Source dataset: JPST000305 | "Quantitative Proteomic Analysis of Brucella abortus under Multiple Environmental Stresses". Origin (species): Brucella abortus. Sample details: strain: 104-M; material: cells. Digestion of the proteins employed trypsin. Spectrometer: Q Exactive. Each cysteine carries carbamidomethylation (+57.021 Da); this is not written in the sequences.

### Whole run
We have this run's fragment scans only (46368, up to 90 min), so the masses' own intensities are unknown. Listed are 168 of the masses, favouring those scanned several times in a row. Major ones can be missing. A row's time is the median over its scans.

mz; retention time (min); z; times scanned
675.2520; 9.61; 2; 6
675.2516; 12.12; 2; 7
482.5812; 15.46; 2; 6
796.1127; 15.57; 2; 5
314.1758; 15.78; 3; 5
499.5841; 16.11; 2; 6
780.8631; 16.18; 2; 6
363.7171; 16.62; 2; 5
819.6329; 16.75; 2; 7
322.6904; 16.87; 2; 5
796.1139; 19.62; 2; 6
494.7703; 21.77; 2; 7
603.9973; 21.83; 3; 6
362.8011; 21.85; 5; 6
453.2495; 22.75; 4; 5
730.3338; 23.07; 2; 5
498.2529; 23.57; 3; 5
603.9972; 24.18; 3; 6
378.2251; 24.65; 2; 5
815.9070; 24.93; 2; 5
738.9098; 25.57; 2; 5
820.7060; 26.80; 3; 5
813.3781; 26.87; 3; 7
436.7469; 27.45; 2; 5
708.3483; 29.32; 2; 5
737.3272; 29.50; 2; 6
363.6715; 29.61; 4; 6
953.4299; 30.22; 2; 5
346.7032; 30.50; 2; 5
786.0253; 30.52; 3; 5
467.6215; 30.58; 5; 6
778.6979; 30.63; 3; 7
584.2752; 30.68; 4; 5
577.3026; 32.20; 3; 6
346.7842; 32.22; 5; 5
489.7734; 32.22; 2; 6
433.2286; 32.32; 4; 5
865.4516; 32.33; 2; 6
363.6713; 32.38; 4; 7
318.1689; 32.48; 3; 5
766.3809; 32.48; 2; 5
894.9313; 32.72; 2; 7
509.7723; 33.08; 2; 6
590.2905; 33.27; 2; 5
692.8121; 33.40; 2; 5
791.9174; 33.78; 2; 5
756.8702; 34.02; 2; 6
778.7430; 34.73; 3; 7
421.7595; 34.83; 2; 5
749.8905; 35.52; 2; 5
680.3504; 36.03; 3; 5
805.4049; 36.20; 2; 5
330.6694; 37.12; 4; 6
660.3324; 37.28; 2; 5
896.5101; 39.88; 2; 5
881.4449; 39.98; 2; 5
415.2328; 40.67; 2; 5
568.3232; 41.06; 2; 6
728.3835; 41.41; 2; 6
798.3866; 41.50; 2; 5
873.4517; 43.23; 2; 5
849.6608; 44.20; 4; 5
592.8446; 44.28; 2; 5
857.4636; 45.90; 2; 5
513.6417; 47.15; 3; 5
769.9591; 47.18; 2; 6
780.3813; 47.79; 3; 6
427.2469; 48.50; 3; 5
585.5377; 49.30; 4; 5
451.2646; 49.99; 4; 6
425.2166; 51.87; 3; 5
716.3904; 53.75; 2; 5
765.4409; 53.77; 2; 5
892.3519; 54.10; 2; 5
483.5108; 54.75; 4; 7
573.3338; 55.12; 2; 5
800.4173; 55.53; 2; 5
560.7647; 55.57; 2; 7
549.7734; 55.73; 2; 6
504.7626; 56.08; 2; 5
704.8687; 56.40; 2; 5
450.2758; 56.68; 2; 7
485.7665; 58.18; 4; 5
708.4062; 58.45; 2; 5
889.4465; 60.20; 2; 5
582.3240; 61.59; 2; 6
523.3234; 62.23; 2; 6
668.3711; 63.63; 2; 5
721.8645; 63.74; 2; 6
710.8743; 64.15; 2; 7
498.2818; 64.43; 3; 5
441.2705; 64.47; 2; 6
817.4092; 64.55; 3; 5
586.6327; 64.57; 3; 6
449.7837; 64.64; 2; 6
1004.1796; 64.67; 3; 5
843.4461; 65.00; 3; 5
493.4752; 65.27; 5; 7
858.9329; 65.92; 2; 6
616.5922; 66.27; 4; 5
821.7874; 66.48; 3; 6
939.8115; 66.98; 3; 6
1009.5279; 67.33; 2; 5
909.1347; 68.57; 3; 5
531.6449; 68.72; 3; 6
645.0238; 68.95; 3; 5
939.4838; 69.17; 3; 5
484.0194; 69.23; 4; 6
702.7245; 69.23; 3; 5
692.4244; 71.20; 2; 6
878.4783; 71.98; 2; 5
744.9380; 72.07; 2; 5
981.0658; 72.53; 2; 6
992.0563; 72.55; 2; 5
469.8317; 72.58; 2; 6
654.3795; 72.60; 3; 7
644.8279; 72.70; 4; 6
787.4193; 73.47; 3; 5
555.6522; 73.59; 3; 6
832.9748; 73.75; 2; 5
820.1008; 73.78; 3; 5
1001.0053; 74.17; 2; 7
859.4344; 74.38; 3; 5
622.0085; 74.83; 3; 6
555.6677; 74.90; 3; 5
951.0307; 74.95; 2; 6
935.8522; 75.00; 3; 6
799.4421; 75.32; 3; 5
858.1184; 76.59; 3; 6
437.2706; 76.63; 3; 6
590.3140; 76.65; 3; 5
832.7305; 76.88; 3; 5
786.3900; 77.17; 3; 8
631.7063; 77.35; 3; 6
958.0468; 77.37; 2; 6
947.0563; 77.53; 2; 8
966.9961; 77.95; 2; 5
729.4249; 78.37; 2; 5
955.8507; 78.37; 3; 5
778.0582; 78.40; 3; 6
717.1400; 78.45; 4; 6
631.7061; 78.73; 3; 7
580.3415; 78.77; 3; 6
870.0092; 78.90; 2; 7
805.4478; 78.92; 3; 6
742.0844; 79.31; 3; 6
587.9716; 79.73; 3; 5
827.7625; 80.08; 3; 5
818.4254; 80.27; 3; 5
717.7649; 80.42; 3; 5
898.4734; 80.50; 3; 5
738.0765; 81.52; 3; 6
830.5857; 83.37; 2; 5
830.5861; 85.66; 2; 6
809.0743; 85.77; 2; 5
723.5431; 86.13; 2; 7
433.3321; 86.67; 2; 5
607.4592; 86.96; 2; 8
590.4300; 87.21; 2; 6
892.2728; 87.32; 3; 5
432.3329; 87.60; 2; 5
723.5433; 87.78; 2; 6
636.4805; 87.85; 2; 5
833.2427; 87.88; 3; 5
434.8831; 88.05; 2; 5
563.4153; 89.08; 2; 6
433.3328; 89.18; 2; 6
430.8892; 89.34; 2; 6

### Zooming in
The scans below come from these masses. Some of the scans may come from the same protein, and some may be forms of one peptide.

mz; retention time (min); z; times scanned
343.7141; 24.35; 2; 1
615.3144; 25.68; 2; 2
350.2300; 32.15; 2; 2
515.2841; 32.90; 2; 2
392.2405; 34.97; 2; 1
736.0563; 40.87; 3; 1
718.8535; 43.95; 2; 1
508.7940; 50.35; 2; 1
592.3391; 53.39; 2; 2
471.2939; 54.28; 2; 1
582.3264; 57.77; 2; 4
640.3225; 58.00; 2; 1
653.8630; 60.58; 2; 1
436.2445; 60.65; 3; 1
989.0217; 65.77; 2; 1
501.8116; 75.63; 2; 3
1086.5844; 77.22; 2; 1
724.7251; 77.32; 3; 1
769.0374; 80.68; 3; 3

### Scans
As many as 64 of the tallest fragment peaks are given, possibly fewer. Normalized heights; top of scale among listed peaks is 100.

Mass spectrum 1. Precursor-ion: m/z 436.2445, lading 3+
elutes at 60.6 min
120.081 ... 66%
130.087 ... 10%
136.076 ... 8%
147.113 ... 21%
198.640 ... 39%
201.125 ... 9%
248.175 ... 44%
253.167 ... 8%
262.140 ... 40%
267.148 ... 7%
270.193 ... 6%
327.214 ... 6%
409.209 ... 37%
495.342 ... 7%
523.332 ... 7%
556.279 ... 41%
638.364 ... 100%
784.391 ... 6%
Best candidate: LRGPVDIFFDK [confident, 99%]
From: Glycine--tRNA ligase beta subunit (glyS, Q57EW1)
Matched peaks: 120.081 imm(F), 130.087 y1-NH3, 147.113 y1, 253.167 b2-NH3, 262.140 y2, 270.193 b2, 327.214 b3, 409.209 y3, 495.342 a5, 523.332 b5, 556.279 y4, 638.364 b6, 784.391 y6

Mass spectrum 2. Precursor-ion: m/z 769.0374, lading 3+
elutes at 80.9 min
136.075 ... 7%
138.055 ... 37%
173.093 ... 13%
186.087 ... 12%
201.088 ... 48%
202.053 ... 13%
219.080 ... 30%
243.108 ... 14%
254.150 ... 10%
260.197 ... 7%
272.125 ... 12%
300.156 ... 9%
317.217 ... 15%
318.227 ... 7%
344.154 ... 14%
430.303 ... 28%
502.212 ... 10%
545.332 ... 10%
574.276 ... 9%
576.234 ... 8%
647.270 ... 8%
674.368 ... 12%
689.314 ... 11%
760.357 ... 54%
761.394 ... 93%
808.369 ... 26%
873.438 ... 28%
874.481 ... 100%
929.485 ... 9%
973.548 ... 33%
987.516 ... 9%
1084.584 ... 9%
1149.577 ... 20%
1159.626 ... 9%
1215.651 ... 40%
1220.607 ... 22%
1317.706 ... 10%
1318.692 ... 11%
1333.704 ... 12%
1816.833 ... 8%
Best candidate: AEAEASCGPVLADLLSFFHDR [fairly confident, 90%]
From: Glycine--tRNA ligase beta subunit (glyS, Q57EW1)
Matched peaks: 173.093 a2, 201.088 b2, 254.150 int GPV, 272.125 b3, 300.156 int LAD, 574.276 y4, 808.369 y6, 1149.577 y9, 1220.607 y10, 1333.704 y11
Looks chimeric with: AM[Oxidation]LEDIAILTGGQVISEDLGIK [z=3] - 219.080 b2, 260.197 y2, 317.217 y3, 430.303 y4, 545.332 y5, 576.234 b5, 760.357 b7, 873.438 b8

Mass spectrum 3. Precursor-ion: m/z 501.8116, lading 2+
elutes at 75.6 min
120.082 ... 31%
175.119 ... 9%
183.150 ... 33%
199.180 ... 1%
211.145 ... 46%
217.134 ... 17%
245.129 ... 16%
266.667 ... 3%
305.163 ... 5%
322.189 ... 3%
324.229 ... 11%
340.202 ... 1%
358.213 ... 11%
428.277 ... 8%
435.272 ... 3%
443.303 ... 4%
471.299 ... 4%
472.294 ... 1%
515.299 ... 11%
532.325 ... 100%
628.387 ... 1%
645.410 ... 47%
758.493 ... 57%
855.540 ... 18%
Best candidate: FPLLPLFR [confident, 99%]
From: Glycine--tRNA ligase beta subunit (glyS, Q57EW1)
Matched peaks: 120.082 imm(F), 175.119 y1, 183.150 int PL-CO, 211.145 int PL, 217.134 a2, 245.129 b2, 266.667 y4++, 305.163 y2-NH3, 322.189 y2, 324.229 int PLL, 340.202 b3-H2O, 358.213 b3, 428.277 y7++, 435.272 y3, 443.303 a4, 471.299 b4, 515.299 y4-NH3, 532.325 y4, 628.387 y5-NH3, 645.410 y5, 758.493 y6, 855.540 y7

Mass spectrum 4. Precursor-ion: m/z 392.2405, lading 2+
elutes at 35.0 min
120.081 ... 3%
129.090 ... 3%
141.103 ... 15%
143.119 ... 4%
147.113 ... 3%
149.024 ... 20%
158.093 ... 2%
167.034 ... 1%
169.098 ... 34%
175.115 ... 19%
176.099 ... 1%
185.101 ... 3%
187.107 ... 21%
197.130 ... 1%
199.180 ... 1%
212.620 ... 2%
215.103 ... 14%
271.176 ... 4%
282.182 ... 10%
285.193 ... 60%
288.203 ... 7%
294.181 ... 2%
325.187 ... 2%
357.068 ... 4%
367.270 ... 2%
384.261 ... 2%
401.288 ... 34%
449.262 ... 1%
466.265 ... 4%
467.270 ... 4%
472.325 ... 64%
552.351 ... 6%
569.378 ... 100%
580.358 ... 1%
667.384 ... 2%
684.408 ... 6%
Best candidate: VDPALLR [confident, 99%]
From: Glycine--tRNA ligase beta subunit (glyS, Q57EW1)
Matched peaks: 141.103 int PA-CO, 158.093 y1-NH3, 169.098 int PA, 187.107 a2, 215.103 b2, 271.176 y2-NH3, 282.182 int PAL, 285.193 y5++, 288.203 y2, 384.261 y3-NH3, 401.288 y3, 472.325 y4, 552.351 y5-NH3, 569.378 y5, 667.384 y6-NH3, 684.408 y6

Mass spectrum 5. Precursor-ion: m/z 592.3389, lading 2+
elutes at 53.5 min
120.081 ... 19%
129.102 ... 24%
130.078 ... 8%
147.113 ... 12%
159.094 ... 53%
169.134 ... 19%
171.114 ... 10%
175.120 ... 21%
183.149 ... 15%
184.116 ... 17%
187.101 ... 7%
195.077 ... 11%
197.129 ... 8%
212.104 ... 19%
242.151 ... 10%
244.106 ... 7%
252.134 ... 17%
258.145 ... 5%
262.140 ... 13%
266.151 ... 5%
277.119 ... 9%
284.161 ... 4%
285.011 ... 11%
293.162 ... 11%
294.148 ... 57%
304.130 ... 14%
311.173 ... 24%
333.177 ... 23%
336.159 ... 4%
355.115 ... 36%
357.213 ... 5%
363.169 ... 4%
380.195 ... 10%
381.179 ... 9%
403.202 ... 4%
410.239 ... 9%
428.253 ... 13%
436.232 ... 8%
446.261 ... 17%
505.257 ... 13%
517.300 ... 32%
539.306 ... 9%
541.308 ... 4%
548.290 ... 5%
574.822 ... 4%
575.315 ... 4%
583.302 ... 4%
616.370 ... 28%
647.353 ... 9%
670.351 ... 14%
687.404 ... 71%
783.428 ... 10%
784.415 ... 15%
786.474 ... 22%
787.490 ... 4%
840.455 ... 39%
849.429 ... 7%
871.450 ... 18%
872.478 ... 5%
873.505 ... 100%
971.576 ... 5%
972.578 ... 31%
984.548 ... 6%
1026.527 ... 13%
Best candidate: NPVSVAVALADK [confident, 99%]
From: Glycine--tRNA ligase beta subunit (glyS, Q57EW1)
Matched peaks: 129.102 y1-H2O, 147.113 y1, 169.134 int PV-CO, 171.114 int VA, 195.077 b2-NH3, 197.129 int PV, 212.104 b2, 242.151 int AVA, 258.145 int SVA, 262.140 y2, 266.151 int PVS-H2O, 284.161 int PVS, 293.162 b3-H2O, 294.148 b3-NH3, 311.173 b3, 333.177 y3, 357.213 int VSVA, 380.195 b4-H2O, 381.179 b4-NH3, 428.253 y4-H2O, 446.261 y4, 517.300 y5, 616.370 y6, 687.404 y7, 786.474 y8, 873.505 y9, 972.578 y10

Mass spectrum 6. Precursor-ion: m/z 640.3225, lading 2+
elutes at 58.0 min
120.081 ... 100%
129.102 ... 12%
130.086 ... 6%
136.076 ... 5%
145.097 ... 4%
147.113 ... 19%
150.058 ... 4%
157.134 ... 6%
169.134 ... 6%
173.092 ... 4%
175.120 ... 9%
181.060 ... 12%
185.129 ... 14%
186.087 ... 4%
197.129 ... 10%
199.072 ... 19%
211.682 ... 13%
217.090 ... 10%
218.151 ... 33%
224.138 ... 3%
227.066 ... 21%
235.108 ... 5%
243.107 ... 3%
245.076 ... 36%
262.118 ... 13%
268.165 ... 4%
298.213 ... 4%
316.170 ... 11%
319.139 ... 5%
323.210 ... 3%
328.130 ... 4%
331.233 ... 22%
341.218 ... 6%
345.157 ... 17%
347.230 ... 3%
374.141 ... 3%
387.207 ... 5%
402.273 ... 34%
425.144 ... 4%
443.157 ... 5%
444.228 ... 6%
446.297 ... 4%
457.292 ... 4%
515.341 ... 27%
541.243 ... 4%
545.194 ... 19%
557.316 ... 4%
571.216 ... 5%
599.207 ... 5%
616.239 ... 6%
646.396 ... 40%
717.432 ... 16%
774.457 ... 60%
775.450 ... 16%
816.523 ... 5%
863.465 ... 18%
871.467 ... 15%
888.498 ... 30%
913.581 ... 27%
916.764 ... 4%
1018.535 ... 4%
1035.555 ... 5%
Best candidate: EDFNGAMLALAK [confident, 99%]
From: Glycine--tRNA ligase beta subunit (glyS, Q57EW1)
Matched peaks: 120.081 imm(F), 129.102 y1-H2O, 130.086 y1-NH3, 147.113 y1, 157.134 int LA-CO, 185.129 int LA, 218.151 y2, 227.066 b2-H2O, 243.107 int NGA, 245.076 b2, 262.118 int FN, 298.213 int LAL, 316.170 int AML, 319.139 int FNG, 331.233 y3, 374.141 b3-H2O, 387.207 int AMLA, 402.273 y4, 545.194 b5-H2O, 616.239 b6-H2O, 646.396 y6, 717.432 y7, 774.457 y8, 871.467 y9-NH3, 888.498 y9, 1018.535 y10-NH3, 1035.555 y10

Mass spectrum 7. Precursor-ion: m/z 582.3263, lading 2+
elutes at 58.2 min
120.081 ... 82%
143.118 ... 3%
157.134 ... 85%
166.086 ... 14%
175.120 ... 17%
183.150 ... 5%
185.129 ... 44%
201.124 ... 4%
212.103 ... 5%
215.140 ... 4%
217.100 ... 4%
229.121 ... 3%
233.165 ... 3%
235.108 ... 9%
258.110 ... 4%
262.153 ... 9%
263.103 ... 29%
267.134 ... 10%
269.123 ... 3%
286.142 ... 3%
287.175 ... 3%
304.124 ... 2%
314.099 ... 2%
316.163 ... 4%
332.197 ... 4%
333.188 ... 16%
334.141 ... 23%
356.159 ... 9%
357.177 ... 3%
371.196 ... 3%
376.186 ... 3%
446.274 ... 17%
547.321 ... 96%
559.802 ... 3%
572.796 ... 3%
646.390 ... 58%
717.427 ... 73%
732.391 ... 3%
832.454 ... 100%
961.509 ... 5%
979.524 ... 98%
Best candidate: ALFDAVTLASR [confident, 99%]
From: Glycine--tRNA ligase beta subunit (glyS, Q57EW1)
Matched peaks: 120.081 imm(F), 157.134 a2, 175.120 y1, 185.129 b2, 201.124 int VT, 215.140 int TL, 235.108 int FD-CO, 262.153 y2, 263.103 int FD, 286.142 int DAV, 316.163 y3-NH3, 332.197 b3, 333.188 y3, 334.141 int FDA, 376.186 int LFD, 446.274 y4, 547.321 y5, 646.390 y6, 717.427 y7, 832.454 y8, 961.509 y9-H2O, 979.524 y9

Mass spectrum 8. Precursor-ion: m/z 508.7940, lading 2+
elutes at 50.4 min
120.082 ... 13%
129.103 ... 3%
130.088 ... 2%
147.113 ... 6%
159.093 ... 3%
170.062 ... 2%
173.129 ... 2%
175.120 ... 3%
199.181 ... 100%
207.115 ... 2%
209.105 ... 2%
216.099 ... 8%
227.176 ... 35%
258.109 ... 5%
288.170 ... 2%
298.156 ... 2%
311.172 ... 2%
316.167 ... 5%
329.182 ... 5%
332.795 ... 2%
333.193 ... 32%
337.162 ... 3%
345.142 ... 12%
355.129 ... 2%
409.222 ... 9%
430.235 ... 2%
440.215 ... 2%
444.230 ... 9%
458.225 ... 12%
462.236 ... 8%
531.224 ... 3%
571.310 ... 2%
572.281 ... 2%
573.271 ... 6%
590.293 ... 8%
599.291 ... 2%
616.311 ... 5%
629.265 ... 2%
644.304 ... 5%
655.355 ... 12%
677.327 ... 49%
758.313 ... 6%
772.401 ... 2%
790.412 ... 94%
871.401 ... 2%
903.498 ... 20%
Best candidate: LLLSQEWK [confident, 99%]
From: Glycine--tRNA ligase beta subunit (glyS, Q57EW1)
Matched peaks: 129.103 y1-H2O, 130.088 y1-NH3, 147.113 y1, 159.093 imm(W), 199.181 a2, 216.099 int SQ, 227.176 b2, 258.109 int QE, 311.172 int LSQ-H2O, 316.167 y2-NH3, 329.182 int LSQ, 333.193 y2, 345.142 int SQE, 444.230 y3-H2O, 458.225 int LSQE, 462.236 y3, 531.224 int SQEW, 572.281 y4-H2O, 573.271 y4-NH3, 590.293 y4, 677.327 y5, 772.401 y6-H2O, 790.412 y6, 903.498 y7
Looks chimeric with: AHQYEELFVAYR [z=3] - 175.120 y1, 209.105 b2, 337.162 b3, 409.222 y3, 655.355 y5, 758.313 b6, 871.401 b7

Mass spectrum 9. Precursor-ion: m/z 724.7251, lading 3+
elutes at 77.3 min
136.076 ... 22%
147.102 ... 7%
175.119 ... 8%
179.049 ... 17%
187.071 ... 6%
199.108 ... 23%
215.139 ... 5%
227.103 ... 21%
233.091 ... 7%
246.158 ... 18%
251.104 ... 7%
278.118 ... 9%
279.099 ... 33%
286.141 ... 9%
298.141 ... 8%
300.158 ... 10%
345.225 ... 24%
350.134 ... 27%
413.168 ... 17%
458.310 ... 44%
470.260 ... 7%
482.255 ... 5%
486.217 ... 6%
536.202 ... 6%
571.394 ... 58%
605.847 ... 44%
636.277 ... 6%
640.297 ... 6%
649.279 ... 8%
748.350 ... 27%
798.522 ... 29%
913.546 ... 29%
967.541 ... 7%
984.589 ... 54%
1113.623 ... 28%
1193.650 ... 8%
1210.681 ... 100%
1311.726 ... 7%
Best candidate: YDAIDAVLTPEADNLLLVAR [confident, 99%]
From: Glycine--tRNA ligase beta subunit (glyS, Q57EW1)
Matched peaks: 136.076 imm(Y), 175.119 y1, 187.071 int DA, 199.108 int TP, 215.139 int LT, 227.103 int PE, 246.158 y2, 251.104 a2, 279.099 b2, 286.141 int DAV, 298.141 int PEA, 300.158 int DAI, 345.225 y3, 350.134 b3, 413.168 int PEAD, 458.310 y4, 571.394 y5, 605.847 y11++, 640.297 int PEADNL, 649.279 b6, 748.350 b7, 798.522 y7, 913.546 y8, 984.589 y9, 1113.623 y10, 1193.650 y11-NH3, 1210.681 y11, 1311.726 y12

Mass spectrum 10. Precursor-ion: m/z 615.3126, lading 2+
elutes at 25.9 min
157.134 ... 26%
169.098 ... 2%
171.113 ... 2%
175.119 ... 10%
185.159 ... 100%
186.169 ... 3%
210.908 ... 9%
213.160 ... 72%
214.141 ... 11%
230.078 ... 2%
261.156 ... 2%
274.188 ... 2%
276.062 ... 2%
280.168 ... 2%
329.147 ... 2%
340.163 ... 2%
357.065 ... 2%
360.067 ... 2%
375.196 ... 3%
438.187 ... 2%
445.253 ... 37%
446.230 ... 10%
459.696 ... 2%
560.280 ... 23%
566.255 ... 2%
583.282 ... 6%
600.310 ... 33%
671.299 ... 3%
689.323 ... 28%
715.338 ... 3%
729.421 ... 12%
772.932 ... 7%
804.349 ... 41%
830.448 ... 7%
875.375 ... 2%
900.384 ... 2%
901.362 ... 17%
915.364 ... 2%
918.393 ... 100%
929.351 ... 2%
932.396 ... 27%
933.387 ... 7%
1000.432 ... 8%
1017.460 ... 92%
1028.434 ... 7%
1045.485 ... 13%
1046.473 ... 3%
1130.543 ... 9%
Best candidate: VLVNDEDGNVR [confident, 99%]
From: Glycine--tRNA ligase beta subunit (glyS, Q57EW1)
Matched peaks: 175.119 y1, 213.160 b2, 230.078 int ND, 274.188 y2, 329.147 int VND, 445.253 y4, 459.696 y8++, 560.280 y5, 689.323 y6, 804.349 y7, 900.384 y8-H2O, 901.362 y8-NH3, 918.393 y8, 1000.432 y9-NH3, 1017.460 y9, 1130.543 y10

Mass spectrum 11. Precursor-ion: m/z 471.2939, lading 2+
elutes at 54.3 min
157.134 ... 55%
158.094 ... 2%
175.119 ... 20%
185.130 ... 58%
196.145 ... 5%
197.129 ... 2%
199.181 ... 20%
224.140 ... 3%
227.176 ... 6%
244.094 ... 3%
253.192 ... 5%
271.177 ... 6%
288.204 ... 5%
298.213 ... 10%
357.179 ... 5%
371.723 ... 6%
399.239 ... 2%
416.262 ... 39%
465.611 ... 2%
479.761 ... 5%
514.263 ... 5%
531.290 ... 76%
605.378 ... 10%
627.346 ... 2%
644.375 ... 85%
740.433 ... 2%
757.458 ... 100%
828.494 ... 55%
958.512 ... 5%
Best candidate: LALLDQIR [confident, 99%]
From: Glycine--tRNA ligase beta subunit (glyS, Q57EW1)
Matched peaks: 157.134 a2, 158.094 y1-NH3, 175.119 y1, 185.130 b2, 199.181 int LL-CO, 227.176 int LL, 244.094 int DQ, 271.177 y2-NH3, 288.204 y2, 298.213 b3, 357.179 int LDQ, 399.239 y3-NH3, 416.262 y3, 514.263 y4-NH3, 531.290 y4, 627.346 y5-NH3, 644.375 y5, 740.433 y6-NH3, 757.458 y6, 828.494 y7

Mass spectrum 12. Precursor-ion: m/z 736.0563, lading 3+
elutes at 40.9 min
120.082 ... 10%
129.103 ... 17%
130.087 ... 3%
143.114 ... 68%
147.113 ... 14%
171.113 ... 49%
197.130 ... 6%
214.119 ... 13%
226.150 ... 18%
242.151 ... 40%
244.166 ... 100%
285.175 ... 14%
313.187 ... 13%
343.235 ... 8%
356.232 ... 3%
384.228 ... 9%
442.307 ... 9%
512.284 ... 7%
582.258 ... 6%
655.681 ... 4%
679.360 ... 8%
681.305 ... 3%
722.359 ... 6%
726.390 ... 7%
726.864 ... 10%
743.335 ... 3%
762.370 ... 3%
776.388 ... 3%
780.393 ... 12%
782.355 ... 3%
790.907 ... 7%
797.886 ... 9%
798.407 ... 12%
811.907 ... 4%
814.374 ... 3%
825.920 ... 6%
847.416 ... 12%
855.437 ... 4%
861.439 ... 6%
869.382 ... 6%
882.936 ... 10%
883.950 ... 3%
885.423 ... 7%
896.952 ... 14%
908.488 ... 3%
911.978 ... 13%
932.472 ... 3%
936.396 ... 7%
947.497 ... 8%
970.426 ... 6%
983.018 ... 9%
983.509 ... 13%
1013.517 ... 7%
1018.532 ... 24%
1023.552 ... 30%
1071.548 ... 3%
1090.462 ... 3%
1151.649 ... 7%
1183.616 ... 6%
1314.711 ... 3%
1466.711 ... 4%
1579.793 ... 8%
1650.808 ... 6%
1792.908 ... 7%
Best candidate: AVAAALEEHYKPQGPSDVVPK [confident, 99%]
From: Glycine--tRNA ligase beta subunit (glyS, Q57EW1)
Matched peaks: 129.103 y1-H2O, 130.087 y1-NH3, 147.113 y1, 171.113 b2, 197.130 int VP, 214.119 int AAA, 242.151 b3, 244.166 y2, 313.187 b4, 343.235 y3, 356.232 a5, 384.228 b5, 442.307 y4, 512.284 y10++, 582.258 int PQGPSD, 655.681 y18+++, 679.360 y19+++, 726.390 y13++, 790.907 y14++, 855.437 y15++, 882.936 b17++, 908.488 y9-H2O, 911.978 y16++, 932.472 b18++, 947.497 y17++, 983.018 y18++, 1018.532 y19++, 1023.552 y10, 1151.649 y11, 1183.616 b11, 1314.711 y12

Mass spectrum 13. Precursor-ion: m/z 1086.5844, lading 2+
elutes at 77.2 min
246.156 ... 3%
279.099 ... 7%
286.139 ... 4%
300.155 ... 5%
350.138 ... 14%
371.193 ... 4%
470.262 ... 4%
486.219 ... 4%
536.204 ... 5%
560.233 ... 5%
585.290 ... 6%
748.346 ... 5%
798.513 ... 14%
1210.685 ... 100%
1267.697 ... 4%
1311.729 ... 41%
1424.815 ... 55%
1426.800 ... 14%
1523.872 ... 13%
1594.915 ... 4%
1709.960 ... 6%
The same neutral mass as scan 9, at another charge and at about the same time. Recurring here: that scan's b2, b3, b7, y2, y7, y11 and y12.
Best candidate: YDAIDAVLTPEADNLLLVAR [confident, 99%]
From: Glycine--tRNA ligase beta subunit (glyS, Q57EW1)
Matched peaks: 246.156 y2, 279.099 b2, 286.139 int DAV, 300.155 int DAI, 350.138 b3, 371.193 int AIDA, 560.233 b5-H2O, 748.346 b7, 798.513 y7, 1210.685 y11, 1311.729 y12, 1424.815 y13, 1523.872 y14, 1594.915 y15, 1709.960 y16

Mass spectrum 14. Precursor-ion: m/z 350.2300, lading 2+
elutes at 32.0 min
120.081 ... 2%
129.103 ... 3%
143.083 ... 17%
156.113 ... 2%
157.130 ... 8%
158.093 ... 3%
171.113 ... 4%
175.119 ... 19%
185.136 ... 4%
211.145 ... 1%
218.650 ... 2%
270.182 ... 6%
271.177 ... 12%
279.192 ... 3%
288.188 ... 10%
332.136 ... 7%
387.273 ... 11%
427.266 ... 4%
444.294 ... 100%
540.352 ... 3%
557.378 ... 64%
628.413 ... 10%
Best candidate: AALGVIR [confident, 99%]
From: Glycine--tRNA ligase beta subunit (glyS, Q57EW1)
Matched peaks: 143.083 b2, 158.093 y1-NH3, 171.113 int LG, 175.119 y1, 270.182 int LGV, 271.177 y2-NH3, 279.192 y5++, 387.273 y3, 427.266 y4-NH3, 444.294 y4, 540.352 y5-NH3, 557.378 y5, 628.413 y6

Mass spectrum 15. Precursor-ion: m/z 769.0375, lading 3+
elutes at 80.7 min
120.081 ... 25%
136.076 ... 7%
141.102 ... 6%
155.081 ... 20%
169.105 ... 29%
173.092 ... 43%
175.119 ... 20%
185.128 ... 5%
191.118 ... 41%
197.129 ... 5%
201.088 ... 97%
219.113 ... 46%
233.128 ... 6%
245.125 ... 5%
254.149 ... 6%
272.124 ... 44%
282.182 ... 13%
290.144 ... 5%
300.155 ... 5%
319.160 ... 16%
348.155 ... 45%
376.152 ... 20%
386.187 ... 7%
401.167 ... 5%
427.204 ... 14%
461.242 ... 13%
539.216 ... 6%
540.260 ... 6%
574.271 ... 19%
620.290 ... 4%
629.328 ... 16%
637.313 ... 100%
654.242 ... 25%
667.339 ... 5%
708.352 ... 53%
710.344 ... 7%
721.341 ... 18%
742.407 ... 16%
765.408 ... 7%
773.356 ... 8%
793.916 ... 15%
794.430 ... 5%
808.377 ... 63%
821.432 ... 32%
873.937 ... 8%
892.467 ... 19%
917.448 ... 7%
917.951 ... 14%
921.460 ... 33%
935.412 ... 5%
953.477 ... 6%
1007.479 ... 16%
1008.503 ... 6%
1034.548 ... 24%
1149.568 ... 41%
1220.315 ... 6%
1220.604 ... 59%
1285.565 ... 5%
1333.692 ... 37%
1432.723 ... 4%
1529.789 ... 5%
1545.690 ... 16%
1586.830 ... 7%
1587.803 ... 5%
The same precursor as scan 2 and at about the same time. The peaks in common include scan 2's b2, b3, y4, y6, y9, y10 and y11.
Best candidate: AEAEASCGPVLADLLSFFHDR [confident, 99%]
From: Glycine--tRNA ligase beta subunit (glyS, Q57EW1)
Matched peaks: 120.081 imm(F), 155.081 int GP, 173.092 a2, 175.119 y1, 185.128 int LA, 197.129 int PV, 201.088 b2, 254.149 int GPV, 272.124 b3, 290.144 y2, 300.155 int LAD, 401.167 b4, 427.204 y3, 574.271 y4, 667.339 y11++, 721.341 y5, 765.408 y13++, 793.916 y14++, 808.377 y6, 873.937 y15++, 917.448 y16++, 917.951 y16++ 13C, 921.460 y7, 1008.503 y18-H2O++, 1034.548 y8, 1149.568 y9, 1220.604 y10, 1333.692 y11, 1529.789 y13, 1586.830 y14

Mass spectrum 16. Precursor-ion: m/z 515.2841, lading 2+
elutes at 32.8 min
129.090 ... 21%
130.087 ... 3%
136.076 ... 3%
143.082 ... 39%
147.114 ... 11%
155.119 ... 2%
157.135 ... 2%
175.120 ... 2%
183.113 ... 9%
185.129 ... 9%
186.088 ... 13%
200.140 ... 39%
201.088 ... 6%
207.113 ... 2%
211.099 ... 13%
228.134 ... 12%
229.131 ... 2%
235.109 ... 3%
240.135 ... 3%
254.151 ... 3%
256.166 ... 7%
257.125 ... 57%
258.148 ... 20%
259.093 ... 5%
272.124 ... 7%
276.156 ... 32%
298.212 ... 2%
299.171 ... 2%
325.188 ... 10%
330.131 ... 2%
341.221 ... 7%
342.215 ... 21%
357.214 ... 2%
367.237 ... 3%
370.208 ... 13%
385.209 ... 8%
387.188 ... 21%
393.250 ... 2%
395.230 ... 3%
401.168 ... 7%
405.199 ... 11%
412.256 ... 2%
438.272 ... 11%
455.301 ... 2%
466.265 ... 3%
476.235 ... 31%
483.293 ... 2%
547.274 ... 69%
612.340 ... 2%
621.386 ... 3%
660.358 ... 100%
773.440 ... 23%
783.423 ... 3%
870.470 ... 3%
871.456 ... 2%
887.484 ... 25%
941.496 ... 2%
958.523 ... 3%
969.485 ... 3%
Best candidate: AANILAAEEK [confident, 99%]
From: Glycine--tRNA ligase beta subunit (glyS, Q57EW1)
Matched peaks: 130.087 y1-NH3, 143.082 b2, 147.114 y1, 157.135 int LA-CO, 185.129 int LA, 186.088 int AN, 200.140 int NI-CO, 201.088 int AE, 228.134 int NI, 229.131 a3, 256.166 int LAA, 257.125 b3, 258.148 y2-H2O, 259.093 int EE, 272.124 int AAE, 276.156 y2, 298.212 int ILA, 299.171 int ANI, 330.131 int AEE, 341.221 int NIL, 342.215 a4, 370.208 b4, 385.209 int LAAE, 387.188 y3-H2O, 401.168 int AAEE, 405.199 y3, 412.256 int ANIL, 455.301 a5, 466.265 b5-NH3, 476.235 y4, 483.293 b5, 547.274 y5, 660.358 y6, 773.440 y7, 887.484 y8, 941.496 y9-NH3, 958.523 y9

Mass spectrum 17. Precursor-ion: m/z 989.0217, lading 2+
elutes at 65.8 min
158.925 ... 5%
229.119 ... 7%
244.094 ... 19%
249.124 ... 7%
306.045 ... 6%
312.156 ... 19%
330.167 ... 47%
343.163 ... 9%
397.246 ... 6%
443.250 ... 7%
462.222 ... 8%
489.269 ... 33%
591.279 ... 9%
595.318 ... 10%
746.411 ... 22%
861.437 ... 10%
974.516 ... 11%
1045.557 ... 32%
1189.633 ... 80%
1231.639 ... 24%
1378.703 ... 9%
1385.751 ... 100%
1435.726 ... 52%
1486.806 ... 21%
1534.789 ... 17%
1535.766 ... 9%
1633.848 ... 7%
Best candidate: LDTLVGFWAIDEKPTGSK [confident, 99%]
From: Glycine--tRNA ligase beta subunit (glyS, Q57EW1)
Matched peaks: 229.119 b2, 312.156 b3-H2O, 330.167 b3, 443.250 b4, 489.269 y5, 746.411 b7, 861.437 y8, 974.516 y9, 1045.557 y10, 1231.639 b11, 1378.703 y12, 1435.726 y13, 1534.789 y14
Looks chimeric with: GGEVFTPVPNGTFLNGITR [z=2] - 244.094 b3, 343.163 b4, 591.279 b6, 1189.633 y11, 1385.751 y13, 1486.806 y14

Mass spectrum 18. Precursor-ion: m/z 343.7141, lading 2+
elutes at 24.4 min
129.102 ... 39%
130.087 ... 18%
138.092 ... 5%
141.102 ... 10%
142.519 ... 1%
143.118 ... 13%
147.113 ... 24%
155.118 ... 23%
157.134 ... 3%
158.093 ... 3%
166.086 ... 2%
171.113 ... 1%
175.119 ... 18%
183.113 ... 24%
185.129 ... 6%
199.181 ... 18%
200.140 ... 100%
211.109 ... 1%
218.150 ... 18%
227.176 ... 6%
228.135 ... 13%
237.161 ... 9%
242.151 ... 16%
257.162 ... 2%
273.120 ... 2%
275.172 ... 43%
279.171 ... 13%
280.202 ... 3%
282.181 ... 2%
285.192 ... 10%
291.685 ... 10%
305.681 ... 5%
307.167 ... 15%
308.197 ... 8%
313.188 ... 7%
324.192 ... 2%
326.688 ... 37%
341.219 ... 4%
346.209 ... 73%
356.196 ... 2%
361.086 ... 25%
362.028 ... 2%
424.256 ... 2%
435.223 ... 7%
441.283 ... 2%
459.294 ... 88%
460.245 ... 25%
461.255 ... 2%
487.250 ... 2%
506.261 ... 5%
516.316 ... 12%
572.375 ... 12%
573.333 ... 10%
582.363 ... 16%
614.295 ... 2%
Best candidate: NLLAGAK [confident, 99%]
From: Glycine--tRNA ligase beta subunit (glyS, Q57EW1)
Matched peaks: 129.102 y1-H2O, 130.087 y1-NH3, 147.113 y1, 157.134 int LA-CO, 185.129 int LA, 199.181 int LL-CO, 200.140 a2, 211.109 b2-NH3, 218.150 y2, 227.176 int LL, 228.135 b2, 242.151 int LAG, 257.162 y3-H2O, 275.172 y3, 313.188 int LAGA, 324.192 b3-NH3, 341.219 b3, 346.209 y4, 459.294 y5, 572.375 y6

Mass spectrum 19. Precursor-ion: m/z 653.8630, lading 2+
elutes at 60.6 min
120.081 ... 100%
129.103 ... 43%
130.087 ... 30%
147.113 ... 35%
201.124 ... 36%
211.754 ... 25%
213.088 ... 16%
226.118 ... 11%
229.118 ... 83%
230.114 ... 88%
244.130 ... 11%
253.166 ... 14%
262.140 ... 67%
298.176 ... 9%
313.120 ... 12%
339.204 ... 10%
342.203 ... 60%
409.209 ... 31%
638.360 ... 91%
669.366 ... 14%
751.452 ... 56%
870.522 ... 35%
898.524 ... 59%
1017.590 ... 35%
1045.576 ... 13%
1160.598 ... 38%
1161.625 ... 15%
The same neutral mass as scan 1, in a different charge state and at about the same time. Shared peaks include scan 1's b6, y1, y2 and y3.
Best candidate: LRGPVDIFFDK [confident, 99%]
From: Glycine--tRNA ligase beta subunit (glyS, Q57EW1)
Matched peaks: 120.081 imm(F), 129.103 y1-H2O, 130.087 y1-NH3, 147.113 y1, 201.124 int DI-CO, 229.118 int DI, 244.130 y2-H2O, 253.166 b2-NH3, 262.140 y2, 409.209 y3, 638.360 b6, 669.366 y5, 751.452 b7, 870.522 a8, 898.524 b8, 1017.590 a9, 1045.576 b9, 1160.598 b10

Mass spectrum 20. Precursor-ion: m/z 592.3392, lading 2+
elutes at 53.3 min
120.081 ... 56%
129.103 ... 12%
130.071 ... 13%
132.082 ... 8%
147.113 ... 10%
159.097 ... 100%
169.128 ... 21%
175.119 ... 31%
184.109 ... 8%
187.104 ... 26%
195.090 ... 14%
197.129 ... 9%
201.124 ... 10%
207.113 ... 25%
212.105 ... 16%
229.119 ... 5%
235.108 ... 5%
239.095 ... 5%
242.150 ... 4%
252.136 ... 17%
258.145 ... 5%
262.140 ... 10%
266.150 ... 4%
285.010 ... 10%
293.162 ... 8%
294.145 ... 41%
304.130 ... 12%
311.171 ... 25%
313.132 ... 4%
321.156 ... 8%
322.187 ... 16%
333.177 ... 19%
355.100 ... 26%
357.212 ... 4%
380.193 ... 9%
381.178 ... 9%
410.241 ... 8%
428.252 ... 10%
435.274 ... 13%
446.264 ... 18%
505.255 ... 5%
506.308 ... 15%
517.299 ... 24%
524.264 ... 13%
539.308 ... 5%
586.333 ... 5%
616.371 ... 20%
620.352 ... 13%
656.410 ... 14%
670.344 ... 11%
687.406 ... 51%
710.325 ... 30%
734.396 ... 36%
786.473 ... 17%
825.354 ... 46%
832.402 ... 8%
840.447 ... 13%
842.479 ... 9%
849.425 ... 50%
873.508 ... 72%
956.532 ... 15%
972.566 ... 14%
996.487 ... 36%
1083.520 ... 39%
Same precursor as scan 5 and at about the same time. Shared peaks include that scan's y3, y4, y5, y6, y7, y8, y9 and y10.
Best candidate: NPVSVAVALADK [confident, 99%]
From: Glycine--tRNA ligase beta subunit (glyS, Q57EW1)
Matched peaks: 129.103 y1-H2O, 147.113 y1, 184.109 a2, 212.105 b2, 242.150 int AVA, 258.145 int SVA, 262.140 y2, 293.162 b3-H2O, 294.145 b3-NH3, 311.171 b3, 333.177 y3, 357.212 int VSVA, 380.193 b4-H2O, 381.178 b4-NH3, 428.252 y4-H2O, 446.264 y4, 517.299 y5, 616.371 y6, 687.406 y7, 786.473 y8, 873.508 y9, 972.566 y10
Looks chimeric with: VSFDNNALFR [z=2] - 175.119 y1, 322.187 y2, 435.274 y3, 506.308 y4, 620.352 y5, 734.396 y6, 849.425 y7, 996.487 y8, 1083.520 y9

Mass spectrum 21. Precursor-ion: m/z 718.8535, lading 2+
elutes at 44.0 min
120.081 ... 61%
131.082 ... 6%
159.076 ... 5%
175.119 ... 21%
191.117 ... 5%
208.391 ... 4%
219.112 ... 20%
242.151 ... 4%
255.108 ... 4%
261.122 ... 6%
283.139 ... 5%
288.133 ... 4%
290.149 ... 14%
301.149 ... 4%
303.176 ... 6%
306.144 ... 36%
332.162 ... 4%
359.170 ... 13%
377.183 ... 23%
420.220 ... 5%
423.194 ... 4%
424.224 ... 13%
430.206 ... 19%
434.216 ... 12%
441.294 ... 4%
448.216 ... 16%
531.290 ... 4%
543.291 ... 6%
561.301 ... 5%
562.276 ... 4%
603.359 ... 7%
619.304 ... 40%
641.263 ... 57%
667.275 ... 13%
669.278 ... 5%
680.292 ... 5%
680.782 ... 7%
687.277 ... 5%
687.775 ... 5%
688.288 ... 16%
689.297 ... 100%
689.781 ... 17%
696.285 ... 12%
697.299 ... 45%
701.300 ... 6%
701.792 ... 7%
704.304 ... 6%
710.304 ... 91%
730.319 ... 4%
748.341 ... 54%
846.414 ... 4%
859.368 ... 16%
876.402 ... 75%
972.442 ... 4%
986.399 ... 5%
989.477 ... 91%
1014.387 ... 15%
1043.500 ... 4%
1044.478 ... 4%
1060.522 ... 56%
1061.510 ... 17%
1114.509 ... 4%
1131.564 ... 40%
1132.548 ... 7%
Best candidate: SAFAALQEGQMQR [confident, 99%]
From: Glycine--tRNA ligase beta subunit (glyS, Q57EW1)
Matched peaks: 120.081 imm(F), 131.082 a2, 159.076 b2, 175.119 y1, 191.117 int AF-CO, 219.112 int AF, 242.151 int LQ, 288.133 b3-H2O, 290.149 int AFA, 303.176 y2, 306.144 b3, 359.170 b4-H2O, 377.183 b4, 430.206 b5-H2O, 434.216 y3, 448.216 b5, 543.291 b6-H2O, 561.301 b6, 562.276 y4, 619.304 y5, 730.319 y6-H2O, 748.341 y6, 859.368 y7-NH3, 876.402 y7, 972.442 y8-NH3, 989.477 y8, 1043.500 y9-NH3, 1060.522 y9, 1114.509 y10-NH3, 1131.564 y10

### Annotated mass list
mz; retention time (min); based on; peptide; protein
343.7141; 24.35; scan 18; NLLAGAK; glyS
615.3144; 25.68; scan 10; VLVNDEDGNVR; glyS
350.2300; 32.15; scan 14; AALGVIR; glyS
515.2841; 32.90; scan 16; AANILAAEEK; glyS
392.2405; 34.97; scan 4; VDPALLR; glyS
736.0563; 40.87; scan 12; AVAAALEEHYKPQGPSDVVPK; glyS
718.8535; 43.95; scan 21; SAFAALQEGQMQR; glyS
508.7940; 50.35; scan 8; LLLSQEWK; glyS
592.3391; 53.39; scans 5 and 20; NPVSVAVALADK; glyS
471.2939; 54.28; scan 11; LALLDQIR; glyS
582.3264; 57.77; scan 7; ALFDAVTLASR; glyS
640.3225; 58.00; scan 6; EDFNGAMLALAK; glyS
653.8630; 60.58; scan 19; LRGPVDIFFDK; glyS
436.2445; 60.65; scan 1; LRGPVDIFFDK; glyS
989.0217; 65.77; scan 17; LDTLVGFWAIDEKPTGSK; glyS
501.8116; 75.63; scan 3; FPLLPLFR; glyS
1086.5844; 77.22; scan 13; YDAIDAVLTPEADNLLLVAR; glyS
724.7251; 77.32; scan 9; YDAIDAVLTPEADNLLLVAR; glyS
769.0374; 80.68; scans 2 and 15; AEAEASCGPVLADLLSFFHDR; glyS

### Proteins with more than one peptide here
- Scans 1, 2, 3, 4, 5, 6, 7, 8, 9, 10, 11, 12, 13, 14, 15, 16, 17, 18, 19, 20 and 21: 17 peptides of Glycine--tRNA ligase beta subunit (glyS, Q57EW1). These scans cover residues 466-516, 524-559, 595-615, 627-646, 662-668, 670-679, 688-694, 700-710, 719-752 and 756-763 of its 777 residues.